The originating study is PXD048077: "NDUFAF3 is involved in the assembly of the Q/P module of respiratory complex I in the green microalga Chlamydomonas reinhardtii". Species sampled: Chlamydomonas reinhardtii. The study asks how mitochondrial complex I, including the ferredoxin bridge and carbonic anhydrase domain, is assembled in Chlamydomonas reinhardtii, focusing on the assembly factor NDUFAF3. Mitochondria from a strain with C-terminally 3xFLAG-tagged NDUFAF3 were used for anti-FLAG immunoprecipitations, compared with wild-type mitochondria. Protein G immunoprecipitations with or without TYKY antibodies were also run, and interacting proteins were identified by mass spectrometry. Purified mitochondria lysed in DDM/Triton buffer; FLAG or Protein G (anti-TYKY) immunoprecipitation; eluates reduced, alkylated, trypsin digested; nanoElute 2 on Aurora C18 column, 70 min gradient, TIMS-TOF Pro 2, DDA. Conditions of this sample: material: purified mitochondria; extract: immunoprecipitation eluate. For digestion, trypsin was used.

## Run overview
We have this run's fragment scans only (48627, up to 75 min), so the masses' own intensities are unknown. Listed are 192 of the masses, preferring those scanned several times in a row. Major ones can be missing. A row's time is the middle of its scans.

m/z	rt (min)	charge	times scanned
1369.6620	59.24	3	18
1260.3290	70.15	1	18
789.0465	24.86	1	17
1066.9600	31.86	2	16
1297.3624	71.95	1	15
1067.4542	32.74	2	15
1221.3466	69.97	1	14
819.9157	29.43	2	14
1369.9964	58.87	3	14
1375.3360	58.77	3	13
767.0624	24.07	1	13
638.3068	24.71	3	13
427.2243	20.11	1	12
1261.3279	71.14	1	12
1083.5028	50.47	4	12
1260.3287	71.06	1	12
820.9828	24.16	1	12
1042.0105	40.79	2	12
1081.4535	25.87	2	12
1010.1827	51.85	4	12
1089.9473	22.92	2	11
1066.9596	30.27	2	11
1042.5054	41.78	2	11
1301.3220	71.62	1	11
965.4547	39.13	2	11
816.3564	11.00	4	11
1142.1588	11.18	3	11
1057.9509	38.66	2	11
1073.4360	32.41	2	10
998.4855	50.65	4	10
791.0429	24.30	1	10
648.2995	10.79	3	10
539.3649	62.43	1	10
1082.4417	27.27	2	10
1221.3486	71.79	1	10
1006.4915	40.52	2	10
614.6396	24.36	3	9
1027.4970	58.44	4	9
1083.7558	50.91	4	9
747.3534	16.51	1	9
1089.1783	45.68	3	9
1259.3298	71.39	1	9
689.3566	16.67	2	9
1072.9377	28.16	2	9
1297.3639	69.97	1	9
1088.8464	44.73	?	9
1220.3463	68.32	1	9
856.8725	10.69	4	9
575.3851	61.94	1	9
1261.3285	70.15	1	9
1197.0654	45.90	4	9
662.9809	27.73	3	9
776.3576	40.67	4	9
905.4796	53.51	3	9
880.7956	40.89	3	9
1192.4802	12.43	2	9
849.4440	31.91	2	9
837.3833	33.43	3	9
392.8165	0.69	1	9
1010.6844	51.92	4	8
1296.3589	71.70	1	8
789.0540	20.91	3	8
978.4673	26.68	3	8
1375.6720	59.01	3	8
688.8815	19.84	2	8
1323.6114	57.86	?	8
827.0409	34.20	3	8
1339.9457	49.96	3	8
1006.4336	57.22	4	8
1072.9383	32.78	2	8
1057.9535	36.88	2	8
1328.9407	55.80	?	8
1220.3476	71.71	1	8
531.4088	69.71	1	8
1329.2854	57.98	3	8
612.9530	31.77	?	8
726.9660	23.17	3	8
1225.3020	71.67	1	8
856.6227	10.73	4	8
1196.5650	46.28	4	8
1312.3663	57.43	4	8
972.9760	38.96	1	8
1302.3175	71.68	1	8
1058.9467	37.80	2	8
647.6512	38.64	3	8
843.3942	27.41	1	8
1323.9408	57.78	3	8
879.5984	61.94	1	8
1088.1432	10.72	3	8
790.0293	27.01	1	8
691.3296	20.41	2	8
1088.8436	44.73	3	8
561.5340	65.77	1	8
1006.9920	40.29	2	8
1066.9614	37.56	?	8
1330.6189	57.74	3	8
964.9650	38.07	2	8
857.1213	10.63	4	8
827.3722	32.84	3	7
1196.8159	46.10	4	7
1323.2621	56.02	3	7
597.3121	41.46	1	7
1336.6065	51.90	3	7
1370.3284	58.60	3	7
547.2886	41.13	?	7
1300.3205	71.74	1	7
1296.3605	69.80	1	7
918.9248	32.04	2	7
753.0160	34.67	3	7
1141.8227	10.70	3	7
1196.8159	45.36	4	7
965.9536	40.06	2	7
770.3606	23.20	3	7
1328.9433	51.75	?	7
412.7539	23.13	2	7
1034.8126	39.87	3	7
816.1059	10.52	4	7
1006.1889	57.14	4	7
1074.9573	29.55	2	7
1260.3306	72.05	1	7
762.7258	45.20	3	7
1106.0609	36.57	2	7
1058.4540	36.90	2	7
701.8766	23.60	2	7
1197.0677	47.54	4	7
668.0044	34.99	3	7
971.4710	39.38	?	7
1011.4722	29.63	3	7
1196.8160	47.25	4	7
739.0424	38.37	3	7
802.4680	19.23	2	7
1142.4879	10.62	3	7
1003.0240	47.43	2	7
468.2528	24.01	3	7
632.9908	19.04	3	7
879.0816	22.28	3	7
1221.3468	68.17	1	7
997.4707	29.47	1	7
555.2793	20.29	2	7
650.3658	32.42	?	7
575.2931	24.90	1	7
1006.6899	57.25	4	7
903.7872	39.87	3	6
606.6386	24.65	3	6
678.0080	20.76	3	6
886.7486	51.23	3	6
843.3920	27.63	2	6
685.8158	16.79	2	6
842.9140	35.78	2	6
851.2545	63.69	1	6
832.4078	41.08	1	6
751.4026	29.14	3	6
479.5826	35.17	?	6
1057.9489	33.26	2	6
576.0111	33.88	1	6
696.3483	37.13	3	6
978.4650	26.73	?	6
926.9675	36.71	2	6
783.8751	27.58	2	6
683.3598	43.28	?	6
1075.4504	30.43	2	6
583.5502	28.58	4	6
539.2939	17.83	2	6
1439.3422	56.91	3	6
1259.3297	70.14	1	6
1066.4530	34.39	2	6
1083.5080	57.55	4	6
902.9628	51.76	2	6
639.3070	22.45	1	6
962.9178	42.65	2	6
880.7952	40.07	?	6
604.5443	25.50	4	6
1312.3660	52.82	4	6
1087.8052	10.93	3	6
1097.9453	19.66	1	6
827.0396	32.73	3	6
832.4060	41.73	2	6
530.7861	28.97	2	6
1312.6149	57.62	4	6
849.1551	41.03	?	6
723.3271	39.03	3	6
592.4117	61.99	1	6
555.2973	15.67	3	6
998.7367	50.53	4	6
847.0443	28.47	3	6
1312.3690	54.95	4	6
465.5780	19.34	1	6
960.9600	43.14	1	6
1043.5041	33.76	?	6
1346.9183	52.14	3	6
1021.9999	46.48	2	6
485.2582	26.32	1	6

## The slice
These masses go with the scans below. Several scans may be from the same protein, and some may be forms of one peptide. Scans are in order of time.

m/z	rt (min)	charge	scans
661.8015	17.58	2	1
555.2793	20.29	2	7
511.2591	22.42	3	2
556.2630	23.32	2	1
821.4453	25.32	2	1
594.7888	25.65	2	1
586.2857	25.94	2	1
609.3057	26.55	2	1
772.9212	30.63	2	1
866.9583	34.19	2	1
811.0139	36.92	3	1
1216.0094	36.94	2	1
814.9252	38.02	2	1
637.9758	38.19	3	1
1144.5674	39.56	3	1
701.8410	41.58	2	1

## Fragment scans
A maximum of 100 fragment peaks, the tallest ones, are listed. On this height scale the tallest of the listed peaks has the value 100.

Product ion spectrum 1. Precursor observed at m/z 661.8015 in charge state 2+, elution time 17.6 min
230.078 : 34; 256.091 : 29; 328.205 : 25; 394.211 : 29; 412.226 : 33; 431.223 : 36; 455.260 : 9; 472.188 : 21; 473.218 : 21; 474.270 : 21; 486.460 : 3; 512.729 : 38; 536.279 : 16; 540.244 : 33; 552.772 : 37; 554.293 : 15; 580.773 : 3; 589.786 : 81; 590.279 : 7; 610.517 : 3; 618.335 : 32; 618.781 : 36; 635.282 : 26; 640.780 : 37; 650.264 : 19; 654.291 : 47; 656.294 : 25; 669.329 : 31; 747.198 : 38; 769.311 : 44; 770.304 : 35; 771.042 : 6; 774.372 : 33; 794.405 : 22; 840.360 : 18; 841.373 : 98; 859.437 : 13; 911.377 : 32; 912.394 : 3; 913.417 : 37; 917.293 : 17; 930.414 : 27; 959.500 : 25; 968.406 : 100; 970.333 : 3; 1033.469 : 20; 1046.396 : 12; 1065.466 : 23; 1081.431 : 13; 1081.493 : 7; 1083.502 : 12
Peak labels:
540.244 y4
654.291 y6
769.311 y7
840.360 y8
911.377 y9
968.406 y10
1081.493 y11
589.786 y12++
412.226 b5
554.293 b7
669.329 b8
1033.469 b12
580.773 y12-H2O++
394.211 b5-H2O
536.279 b7-H2O
230.078 int(DGG)
Sequences that fit:
#1 SGPLGAADGGYSDR [very high]
Source protein: Serine aminopeptidase S33 domain-containing protein (CHLRE_17g718600v5, A0A2K3CQ50)

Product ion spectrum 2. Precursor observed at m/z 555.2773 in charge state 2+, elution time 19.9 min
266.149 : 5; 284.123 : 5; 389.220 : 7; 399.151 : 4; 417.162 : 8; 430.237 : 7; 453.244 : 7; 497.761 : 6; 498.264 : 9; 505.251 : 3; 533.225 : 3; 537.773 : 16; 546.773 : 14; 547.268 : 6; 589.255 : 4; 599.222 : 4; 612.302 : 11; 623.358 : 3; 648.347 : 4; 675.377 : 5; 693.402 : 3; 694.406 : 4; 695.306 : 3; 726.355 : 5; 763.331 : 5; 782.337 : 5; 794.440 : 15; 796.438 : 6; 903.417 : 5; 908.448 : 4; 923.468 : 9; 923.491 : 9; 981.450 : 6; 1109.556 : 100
Peak labels: none made
Sequences that fit: no confident match

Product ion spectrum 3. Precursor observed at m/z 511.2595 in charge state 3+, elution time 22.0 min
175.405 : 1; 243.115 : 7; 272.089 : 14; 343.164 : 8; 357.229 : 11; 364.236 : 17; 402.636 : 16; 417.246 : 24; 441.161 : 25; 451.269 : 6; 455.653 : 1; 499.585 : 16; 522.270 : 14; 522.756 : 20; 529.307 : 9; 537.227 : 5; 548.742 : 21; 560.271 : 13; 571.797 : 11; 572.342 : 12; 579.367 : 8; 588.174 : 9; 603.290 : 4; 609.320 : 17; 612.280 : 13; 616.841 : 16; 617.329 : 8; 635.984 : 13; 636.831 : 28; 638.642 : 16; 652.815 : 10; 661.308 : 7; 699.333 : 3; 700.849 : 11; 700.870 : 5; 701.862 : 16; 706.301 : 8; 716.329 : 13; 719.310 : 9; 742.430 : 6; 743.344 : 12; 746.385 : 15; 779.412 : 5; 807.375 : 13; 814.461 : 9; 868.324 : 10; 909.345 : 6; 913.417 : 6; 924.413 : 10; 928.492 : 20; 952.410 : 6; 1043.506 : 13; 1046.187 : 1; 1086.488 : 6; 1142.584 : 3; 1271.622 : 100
Peak labels:
451.269 y3
579.367 y4
742.430 y5
928.492 y7
1043.506 y8
522.270 y8++
1142.584 y9
571.797 y9++
1271.622 y10
603.290 b5
952.410 b8
243.115 b2-NH3
924.413 a8
Sequences that fit:
#1 MKEVDDAYKLYR picked at isotope +1 [very high]
Source protein: Succinate dehydrogenase [ubiquinone] iron-sulfur subunit, mitochondrial (CHLRE_06g264200v5, A8HX04)

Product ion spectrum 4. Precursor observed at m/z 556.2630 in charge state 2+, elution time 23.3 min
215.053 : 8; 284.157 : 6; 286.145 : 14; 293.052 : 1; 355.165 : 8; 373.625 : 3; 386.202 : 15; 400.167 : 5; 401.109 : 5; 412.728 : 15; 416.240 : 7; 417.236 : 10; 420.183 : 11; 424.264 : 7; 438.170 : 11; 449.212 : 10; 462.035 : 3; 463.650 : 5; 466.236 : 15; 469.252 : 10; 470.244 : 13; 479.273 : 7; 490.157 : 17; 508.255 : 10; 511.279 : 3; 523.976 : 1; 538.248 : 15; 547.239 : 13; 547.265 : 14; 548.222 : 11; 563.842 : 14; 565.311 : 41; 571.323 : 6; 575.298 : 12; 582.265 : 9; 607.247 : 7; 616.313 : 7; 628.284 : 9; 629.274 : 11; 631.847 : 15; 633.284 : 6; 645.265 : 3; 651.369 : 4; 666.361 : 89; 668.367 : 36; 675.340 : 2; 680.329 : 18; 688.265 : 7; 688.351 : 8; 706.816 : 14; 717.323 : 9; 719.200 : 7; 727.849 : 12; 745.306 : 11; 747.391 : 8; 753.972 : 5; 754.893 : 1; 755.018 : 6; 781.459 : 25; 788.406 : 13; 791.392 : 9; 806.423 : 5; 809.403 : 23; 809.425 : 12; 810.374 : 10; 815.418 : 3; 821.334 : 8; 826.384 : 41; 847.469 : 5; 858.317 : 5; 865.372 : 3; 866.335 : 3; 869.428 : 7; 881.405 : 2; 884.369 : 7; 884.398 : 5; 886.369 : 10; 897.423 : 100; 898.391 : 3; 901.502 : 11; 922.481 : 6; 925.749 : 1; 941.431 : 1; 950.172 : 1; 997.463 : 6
Peak labels:
466.236 y4
565.311 y5
666.361 y6
826.384 y7
897.423 y8
449.212 y8++
286.145 b3
628.284 b6-H2O
547.265 prec-H2O++
Sequences that fit:
#1 DVAC[+57.0215]TVGSFR [very high]
Source protein: Serine aminopeptidase S33 domain-containing protein (CHLRE_17g718600v5, A0A2K3CQ50)

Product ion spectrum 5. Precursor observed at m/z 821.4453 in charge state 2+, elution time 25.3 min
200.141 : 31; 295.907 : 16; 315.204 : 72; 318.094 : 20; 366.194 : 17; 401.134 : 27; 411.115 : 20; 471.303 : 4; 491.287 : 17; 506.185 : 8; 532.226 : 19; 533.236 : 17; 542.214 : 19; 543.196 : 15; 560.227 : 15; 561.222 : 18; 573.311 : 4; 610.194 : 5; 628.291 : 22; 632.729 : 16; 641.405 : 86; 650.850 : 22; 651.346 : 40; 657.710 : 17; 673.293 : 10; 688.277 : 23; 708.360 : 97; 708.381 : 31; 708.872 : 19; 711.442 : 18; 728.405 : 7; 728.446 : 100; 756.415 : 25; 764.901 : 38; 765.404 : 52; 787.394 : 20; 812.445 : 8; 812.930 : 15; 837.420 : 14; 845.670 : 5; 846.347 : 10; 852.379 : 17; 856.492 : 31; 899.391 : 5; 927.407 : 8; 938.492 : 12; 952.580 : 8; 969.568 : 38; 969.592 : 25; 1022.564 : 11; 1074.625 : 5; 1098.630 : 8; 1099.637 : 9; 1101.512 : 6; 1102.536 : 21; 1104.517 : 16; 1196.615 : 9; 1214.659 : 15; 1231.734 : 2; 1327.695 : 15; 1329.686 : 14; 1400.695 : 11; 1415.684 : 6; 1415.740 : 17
Peak labels:
315.204 y3
471.303 y4
641.405 y6
728.446 y7
856.492 y8
969.592 y9
1098.630 y10
650.850 y12++
1415.740 y13
708.360 y13++
764.901 y14++
673.293 b6
1327.695 b12
200.141 y2-H2O
1196.615 y11-NH3
812.445 prec-H2O++
812.930 prec-NH3++
318.094 int(N[+0.9840]SD)
765.404 y14++ 13C
1099.637 y10 13C
Sequences that fit:
#1 LIN[+0.9840]SDEIQSAVRPAK [high]
Source protein: Large ribosomal subunit protein uL4 C-terminal domain-containing protein (CHLRE_09g397697v5, A8J0I0)

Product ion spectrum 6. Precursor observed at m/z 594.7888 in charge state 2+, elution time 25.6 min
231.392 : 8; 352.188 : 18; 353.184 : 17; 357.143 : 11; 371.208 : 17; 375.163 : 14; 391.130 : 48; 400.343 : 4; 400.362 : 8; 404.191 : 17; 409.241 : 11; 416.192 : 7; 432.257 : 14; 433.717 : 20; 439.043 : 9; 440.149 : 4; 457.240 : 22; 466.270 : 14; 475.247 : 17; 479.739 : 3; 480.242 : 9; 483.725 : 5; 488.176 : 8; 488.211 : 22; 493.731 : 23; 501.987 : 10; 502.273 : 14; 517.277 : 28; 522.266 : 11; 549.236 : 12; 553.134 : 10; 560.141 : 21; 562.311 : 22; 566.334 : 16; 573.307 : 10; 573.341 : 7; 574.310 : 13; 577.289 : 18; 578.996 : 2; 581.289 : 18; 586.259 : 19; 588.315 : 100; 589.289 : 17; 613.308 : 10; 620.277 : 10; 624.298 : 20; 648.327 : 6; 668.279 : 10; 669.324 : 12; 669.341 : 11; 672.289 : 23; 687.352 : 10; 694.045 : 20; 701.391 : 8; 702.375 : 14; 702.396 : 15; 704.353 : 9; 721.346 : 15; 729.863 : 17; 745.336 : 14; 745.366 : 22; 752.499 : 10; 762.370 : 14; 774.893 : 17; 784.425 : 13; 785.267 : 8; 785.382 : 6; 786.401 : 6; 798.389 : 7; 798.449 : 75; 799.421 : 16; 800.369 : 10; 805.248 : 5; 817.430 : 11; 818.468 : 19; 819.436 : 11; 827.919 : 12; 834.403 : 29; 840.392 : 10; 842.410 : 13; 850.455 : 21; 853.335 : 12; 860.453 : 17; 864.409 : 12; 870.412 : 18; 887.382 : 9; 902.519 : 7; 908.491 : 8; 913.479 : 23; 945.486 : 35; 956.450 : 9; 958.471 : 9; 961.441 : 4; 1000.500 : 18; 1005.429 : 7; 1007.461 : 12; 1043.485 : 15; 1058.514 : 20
Peak labels:
404.191 y3
517.277 y4
588.315 y5
701.391 y6
798.449 y7
913.479 y8
457.240 y8++
1000.500 y9
391.130 b4
488.176 b5
672.289 b7
785.382 b8
357.143 int(GSDP)
Sequences that fit:
#1 MGSDPLAIDNR [very high]
Source protein: RING-type domain-containing protein (CHLRE_09g396624v5, A0A2K3DEL7)

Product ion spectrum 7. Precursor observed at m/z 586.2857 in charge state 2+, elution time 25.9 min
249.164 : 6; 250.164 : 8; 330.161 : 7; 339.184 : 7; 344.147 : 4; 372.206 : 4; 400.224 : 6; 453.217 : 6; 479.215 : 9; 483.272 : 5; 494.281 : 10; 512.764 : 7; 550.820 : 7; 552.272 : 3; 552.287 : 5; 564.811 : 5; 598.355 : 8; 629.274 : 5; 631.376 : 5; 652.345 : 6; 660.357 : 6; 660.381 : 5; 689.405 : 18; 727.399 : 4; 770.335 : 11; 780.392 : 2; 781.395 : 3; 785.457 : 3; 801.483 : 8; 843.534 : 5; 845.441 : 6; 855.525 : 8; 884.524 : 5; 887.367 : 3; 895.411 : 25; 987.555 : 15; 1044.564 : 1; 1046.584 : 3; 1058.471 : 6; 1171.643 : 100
Peak labels:
453.217 y3
552.272 y4
780.392 y6
895.411 y7
1058.471 y8
249.164 a2
Sequences that fit:
#1 LYDEVVDYR [high]
Source protein: Lactation elevated 1 (CHLRE_08g360850v5, A0A2K3DGH9)

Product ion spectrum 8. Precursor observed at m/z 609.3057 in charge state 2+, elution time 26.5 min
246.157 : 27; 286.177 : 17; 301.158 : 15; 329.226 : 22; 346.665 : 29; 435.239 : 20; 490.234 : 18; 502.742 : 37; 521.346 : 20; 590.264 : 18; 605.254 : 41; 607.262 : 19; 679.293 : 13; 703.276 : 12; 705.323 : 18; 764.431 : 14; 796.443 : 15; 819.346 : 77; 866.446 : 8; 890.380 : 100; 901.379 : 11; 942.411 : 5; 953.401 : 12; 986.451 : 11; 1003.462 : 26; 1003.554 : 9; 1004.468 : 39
Peak labels:
246.157 y2
490.234 y4
605.254 y5
819.346 y7
890.380 y8
1003.462 y9
986.451 y9-NH3
Sequences that fit:
#1 TILADVDDEAR [very high]
Source protein: Uncharacterized protein (CHLRE_11g467701v5, A0A2K3D7R6)

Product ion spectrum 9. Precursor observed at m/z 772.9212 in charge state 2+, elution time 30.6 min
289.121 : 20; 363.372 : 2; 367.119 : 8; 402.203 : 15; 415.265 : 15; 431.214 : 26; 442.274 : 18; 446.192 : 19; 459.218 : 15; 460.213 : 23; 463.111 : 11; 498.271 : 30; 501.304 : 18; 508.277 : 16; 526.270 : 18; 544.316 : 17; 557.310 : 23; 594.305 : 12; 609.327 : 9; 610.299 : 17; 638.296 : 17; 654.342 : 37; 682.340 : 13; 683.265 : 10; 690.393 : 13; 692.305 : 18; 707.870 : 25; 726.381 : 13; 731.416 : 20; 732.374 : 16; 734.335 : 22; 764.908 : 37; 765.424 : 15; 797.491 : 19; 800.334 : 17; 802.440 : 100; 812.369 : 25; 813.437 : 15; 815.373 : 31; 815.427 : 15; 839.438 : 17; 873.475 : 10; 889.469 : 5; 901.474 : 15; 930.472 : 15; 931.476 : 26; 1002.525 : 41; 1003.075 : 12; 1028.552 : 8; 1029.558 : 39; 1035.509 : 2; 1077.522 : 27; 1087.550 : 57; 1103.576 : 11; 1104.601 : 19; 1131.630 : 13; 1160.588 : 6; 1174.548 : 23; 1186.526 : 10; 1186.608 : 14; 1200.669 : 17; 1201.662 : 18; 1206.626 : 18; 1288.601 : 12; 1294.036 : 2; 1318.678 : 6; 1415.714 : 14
Peak labels:
731.416 y7
802.440 y8
873.475 y9
1002.525 y10
1103.576 y11
1318.678 y13
442.274 b4
1186.608 b12
594.305 y12-NH3++
707.870 y14-NH3++
654.342 b6-H2O
726.381 b7-NH3
446.192 int(NTTE)
Sequences that fit:
#1 LLNTTEAATEAALAR [very high]
Source protein: Serine/threonine-protein kinase TOR (CHLRE_09g400553v5, A0A2K3DEZ8)

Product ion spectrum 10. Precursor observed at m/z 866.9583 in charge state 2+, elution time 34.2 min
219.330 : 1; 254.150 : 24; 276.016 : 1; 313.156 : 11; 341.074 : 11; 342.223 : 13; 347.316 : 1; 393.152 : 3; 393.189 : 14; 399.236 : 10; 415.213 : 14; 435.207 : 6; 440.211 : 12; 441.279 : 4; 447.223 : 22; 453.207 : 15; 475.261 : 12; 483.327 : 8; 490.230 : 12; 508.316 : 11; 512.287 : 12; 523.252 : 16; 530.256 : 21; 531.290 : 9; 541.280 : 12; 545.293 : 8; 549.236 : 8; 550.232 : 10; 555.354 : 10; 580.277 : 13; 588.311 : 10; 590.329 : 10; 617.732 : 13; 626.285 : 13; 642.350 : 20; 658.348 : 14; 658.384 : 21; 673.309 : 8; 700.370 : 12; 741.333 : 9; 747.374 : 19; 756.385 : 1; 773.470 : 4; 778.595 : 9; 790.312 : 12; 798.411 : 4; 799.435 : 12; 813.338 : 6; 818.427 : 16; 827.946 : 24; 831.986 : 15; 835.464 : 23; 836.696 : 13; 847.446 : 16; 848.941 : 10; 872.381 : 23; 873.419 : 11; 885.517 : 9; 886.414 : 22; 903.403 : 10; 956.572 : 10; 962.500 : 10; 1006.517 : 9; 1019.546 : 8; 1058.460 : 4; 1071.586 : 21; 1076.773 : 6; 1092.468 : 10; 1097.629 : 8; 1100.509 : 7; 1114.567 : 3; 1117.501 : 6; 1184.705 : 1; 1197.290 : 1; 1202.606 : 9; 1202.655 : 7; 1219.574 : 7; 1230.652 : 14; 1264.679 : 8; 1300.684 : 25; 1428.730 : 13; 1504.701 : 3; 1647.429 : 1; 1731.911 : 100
Peak labels: none made
Sequences that fit: unassigned

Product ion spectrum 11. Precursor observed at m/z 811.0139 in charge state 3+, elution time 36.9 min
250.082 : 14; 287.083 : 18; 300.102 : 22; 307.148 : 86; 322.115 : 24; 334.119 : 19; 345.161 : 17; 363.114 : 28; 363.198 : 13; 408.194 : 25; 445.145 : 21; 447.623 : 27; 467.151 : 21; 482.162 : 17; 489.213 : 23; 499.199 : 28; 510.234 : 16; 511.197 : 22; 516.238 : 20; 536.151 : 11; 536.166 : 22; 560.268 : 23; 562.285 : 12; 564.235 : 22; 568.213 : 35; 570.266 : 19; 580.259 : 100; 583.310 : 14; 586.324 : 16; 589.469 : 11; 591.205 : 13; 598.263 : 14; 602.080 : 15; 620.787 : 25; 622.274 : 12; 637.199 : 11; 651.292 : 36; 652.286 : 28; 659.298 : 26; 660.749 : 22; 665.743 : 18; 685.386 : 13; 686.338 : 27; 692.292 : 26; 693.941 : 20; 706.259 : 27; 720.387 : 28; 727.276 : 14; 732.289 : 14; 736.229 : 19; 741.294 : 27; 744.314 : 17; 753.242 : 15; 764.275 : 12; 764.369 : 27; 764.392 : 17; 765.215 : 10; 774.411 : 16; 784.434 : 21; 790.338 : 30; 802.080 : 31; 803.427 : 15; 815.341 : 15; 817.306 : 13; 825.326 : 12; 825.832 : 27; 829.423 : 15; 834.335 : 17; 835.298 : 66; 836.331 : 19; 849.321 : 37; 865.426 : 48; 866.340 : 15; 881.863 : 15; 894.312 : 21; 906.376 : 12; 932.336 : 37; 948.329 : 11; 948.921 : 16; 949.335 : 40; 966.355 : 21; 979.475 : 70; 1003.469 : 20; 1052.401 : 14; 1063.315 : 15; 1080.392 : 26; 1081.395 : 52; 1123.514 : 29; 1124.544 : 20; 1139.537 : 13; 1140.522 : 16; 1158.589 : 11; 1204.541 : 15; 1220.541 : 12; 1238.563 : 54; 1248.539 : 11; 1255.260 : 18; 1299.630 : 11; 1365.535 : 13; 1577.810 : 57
Peak labels:
307.148 y2
580.259 y4
651.292 y5
764.369 y6
865.426 y7
979.475 y8
1123.514 y10
1238.563 y11
764.275 b7
835.298 b8
966.355 b9
1080.392 b10
1365.535 b13
1220.541 y11-H2O
790.338 y14-NH3++
948.921 y17-H2O++
499.199 b5-H2O
817.306 b8-H2O
948.329 b9-H2O
1052.401 a10
345.161 int(LAC[+57.0215])
363.114 int(C[+57.0215]AM)
Sequences that fit:
#1 EGIC[+57.0215]GSC[+57.0215]AMNIDGSNTLAC[+57.0215]LC[+57.0215]K [very high]
Source protein: Succinate dehydrogenase [ubiquinone] iron-sulfur subunit, mitochondrial (CHLRE_06g264200v5, A8HX04)

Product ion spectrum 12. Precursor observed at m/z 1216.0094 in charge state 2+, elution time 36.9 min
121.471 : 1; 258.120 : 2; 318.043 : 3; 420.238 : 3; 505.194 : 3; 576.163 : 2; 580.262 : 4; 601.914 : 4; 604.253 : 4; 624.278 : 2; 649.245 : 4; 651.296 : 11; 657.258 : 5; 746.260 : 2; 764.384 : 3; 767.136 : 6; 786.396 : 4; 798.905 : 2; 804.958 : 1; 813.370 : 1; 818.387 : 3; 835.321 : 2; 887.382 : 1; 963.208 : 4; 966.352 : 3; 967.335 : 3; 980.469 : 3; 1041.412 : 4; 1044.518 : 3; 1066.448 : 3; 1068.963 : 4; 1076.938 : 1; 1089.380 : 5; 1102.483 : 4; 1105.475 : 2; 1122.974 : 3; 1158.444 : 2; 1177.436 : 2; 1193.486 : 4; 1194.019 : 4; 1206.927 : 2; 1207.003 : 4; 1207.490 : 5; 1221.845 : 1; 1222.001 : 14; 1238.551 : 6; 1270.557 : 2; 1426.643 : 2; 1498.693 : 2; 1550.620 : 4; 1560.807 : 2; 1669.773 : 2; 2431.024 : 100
The same neutral mass as scan 11, in a different charge state and at about the same time. Shared peaks include that scan's b9, y4, y5, y6 and y11.
Peak labels:
420.238 y3
580.262 y4
651.296 y5
764.384 y6
1238.551 y11
1066.448 y19++
1122.974 y20++
604.253 b6
835.321 b8
966.352 b9
1193.486 b11
746.260 b7-H2O
1207.003 prec-H2O++
1207.490 prec-NH3++
2431.024 prec
Sequences that fit:
#1 EGIC[+57.0215]GSC[+57.0215]AMNIDGSNTLAC[+57.0215]LC[+57.0215]K [high]
Source protein: Succinate dehydrogenase [ubiquinone] iron-sulfur subunit, mitochondrial (CHLRE_06g264200v5, A8HX04)

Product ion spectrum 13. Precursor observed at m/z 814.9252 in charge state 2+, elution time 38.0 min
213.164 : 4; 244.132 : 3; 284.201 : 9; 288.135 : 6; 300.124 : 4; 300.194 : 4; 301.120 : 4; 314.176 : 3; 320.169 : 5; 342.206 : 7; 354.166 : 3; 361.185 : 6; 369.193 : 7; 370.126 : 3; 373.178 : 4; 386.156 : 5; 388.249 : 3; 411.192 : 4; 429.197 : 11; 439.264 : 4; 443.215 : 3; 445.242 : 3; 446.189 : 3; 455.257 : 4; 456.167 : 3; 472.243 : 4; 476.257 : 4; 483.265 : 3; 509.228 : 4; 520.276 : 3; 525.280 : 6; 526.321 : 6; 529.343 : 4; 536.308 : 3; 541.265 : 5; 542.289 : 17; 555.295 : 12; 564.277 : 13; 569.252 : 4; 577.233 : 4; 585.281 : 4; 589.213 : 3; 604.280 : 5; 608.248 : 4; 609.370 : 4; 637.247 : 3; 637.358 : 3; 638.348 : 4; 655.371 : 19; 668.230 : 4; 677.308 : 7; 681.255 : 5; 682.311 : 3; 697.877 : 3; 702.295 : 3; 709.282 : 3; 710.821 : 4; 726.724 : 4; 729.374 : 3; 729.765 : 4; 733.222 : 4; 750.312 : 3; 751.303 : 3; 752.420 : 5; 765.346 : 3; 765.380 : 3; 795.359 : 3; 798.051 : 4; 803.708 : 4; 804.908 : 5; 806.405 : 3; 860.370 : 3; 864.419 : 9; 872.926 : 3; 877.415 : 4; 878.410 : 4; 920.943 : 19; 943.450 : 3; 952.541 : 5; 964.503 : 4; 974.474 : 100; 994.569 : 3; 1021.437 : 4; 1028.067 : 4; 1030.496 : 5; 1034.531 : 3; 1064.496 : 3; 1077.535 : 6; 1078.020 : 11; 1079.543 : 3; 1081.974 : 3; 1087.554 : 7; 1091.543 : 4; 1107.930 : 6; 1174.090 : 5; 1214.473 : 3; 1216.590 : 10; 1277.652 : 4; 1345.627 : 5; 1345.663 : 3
Peak labels:
361.185 y3
677.308 y6
877.415 y8
974.474 y9
1087.554 y10
1216.590 y11
1345.627 y12
765.380 y14++
284.201 b3
542.289 b5
655.371 b6
752.420 b7
952.541 b9
637.358 b6-H2O
806.405 prec-NH3++
443.215 int(AIEE)
Sequences that fit:
#1 VAIEELPLSGQMADR [very high]
Source protein: Uncharacterized protein (CHLRE_11g467701v5, A0A2K3D7R6)

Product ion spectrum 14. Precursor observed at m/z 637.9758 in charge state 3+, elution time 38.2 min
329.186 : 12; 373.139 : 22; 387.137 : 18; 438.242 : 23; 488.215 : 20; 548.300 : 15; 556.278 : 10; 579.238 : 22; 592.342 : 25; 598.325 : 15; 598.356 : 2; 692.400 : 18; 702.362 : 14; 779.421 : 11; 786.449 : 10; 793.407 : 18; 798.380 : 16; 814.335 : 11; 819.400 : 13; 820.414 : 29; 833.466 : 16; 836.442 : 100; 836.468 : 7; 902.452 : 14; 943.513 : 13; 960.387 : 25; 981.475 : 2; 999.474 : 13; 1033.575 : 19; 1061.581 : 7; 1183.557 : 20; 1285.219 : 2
Peak labels:
779.421 y7
836.442 y8
1183.557 y11
488.215 b4
798.380 b7-H2O
Sequences that fit:
#1 MLDQQLSEMGSTLTTTR [high]
Source protein: Outer dynein arm protein 1 (ODA1, A8JF70)

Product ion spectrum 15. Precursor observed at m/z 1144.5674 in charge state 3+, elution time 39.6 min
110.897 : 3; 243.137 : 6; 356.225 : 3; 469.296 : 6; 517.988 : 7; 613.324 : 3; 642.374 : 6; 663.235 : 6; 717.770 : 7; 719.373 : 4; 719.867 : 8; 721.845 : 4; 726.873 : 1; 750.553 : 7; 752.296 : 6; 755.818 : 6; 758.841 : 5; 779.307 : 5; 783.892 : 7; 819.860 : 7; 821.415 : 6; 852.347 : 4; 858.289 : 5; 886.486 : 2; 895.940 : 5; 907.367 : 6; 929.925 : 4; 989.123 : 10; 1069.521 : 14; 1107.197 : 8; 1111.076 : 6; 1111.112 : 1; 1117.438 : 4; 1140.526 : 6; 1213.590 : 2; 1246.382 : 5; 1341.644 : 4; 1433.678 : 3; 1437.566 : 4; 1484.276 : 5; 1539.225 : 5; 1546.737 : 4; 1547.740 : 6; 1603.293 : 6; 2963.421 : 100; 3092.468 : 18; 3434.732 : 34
Peak labels:
886.486 y7
719.373 y12++
783.892 y13++
1341.644 y23++
1433.678 y25++
2963.421 y26
3092.468 y27
1546.737 y27++
1603.293 y28++
243.137 int(IE)
Sequences that fit:
#1 IIIEPPSTTQEEEVEGLEPEPVEEDRPLTR [high]
Source protein: Outer dynein arm protein 1 (ODA1, A8JF70)

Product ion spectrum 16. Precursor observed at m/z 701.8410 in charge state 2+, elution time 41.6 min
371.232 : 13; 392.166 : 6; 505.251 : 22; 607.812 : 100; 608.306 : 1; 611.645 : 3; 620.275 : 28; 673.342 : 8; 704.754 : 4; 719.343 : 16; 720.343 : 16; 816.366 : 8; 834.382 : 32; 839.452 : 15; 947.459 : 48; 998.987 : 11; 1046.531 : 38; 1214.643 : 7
Peak labels:
392.166 y3
505.251 y4
620.275 y5
719.343 y6
834.382 y7
947.459 y8
1046.531 y9
1214.643 y11
607.812 y11++
673.342 y12++
816.366 y7-H2O
Sequences that fit:
#1 GMPAVLDVDLGC[+57.0215]R [very high]
Source protein: Uncharacterized protein (CHLRE_11g467701v5, A0A2K3D7R6)

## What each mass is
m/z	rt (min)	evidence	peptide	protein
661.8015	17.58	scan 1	SGPLGAADGGYSDR	Serine aminopeptidase S33 domain-containing protein (A0A2K3CQ50)
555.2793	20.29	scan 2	unknown	-
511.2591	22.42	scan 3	MKEVDDAYKLYR picked at isotope +1	Succinate dehydrogenase [ubiquinone] iron-sulfur subunit, mitochondrial (A8HX04)
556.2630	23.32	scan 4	DVAC[+57.0215]TVGSFR	Serine aminopeptidase S33 domain-containing protein (A0A2K3CQ50)
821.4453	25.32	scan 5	LIN[+0.9840]SDEIQSAVRPAK	Large ribosomal subunit protein uL4 C-terminal domain-containing protein (A8J0I0)
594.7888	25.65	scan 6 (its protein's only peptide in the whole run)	MGSDPLAIDNR	RING-type domain-containing protein (A0A2K3DEL7) (rests on one peptide)
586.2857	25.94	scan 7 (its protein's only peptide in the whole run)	LYDEVVDYR	Lactation elevated 1 (A0A2K3DGH9) (rests on one peptide)
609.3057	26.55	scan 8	TILADVDDEAR	Uncharacterized protein (A0A2K3D7R6)
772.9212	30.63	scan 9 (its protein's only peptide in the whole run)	LLNTTEAATEAALAR	Serine/threonine-protein kinase TOR (A0A2K3DEZ8) (rests on one peptide)
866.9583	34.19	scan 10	unknown	-
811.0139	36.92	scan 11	EGIC[+57.0215]GSC[+57.0215]AMNIDGSNTLAC[+57.0215]LC[+57.0215]K	Succinate dehydrogenase [ubiquinone] iron-sulfur subunit, mitochondrial (A8HX04)
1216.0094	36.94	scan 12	EGIC[+57.0215]GSC[+57.0215]AMNIDGSNTLAC[+57.0215]LC[+57.0215]K	Succinate dehydrogenase [ubiquinone] iron-sulfur subunit, mitochondrial (A8HX04)
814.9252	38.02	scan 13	VAIEELPLSGQMADR	Uncharacterized protein (A0A2K3D7R6)
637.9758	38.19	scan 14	MLDQQLSEMGSTLTTTR	ODA1
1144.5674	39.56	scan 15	IIIEPPSTTQEEEVEGLEPEPVEEDRPLTR	ODA1
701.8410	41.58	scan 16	GMPAVLDVDLGC[+57.0215]R	Uncharacterized protein (A0A2K3D7R6)

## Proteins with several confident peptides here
- Scans 1 and 4: 2 peptides of Serine aminopeptidase S33 domain-containing protein (CHLRE_17g718600v5, A0A2K3CQ50). These scans cover residues 96-109 and 297-306 of its 352 residues.
- Scans 3, 11 and 12: 2 peptides of Succinate dehydrogenase [ubiquinone] iron-sulfur subunit, mitochondrial (CHLRE_06g264200v5, A8HX04). These scans cover residues 112-133 and 246-257 of its 291 residues.
- Scans 8, 13 and 16: 3 peptides of Uncharacterized protein (CHLRE_11g467701v5, A0A2K3D7R6). These scans cover residues 214-224, 253-265 and 502-516 of its 774 residues.
- Scans 14 and 15: 2 peptides of Outer dynein arm protein 1 (ODA1, A8JF70). These scans cover residues 96-112 and 484-513 of its 552 residues.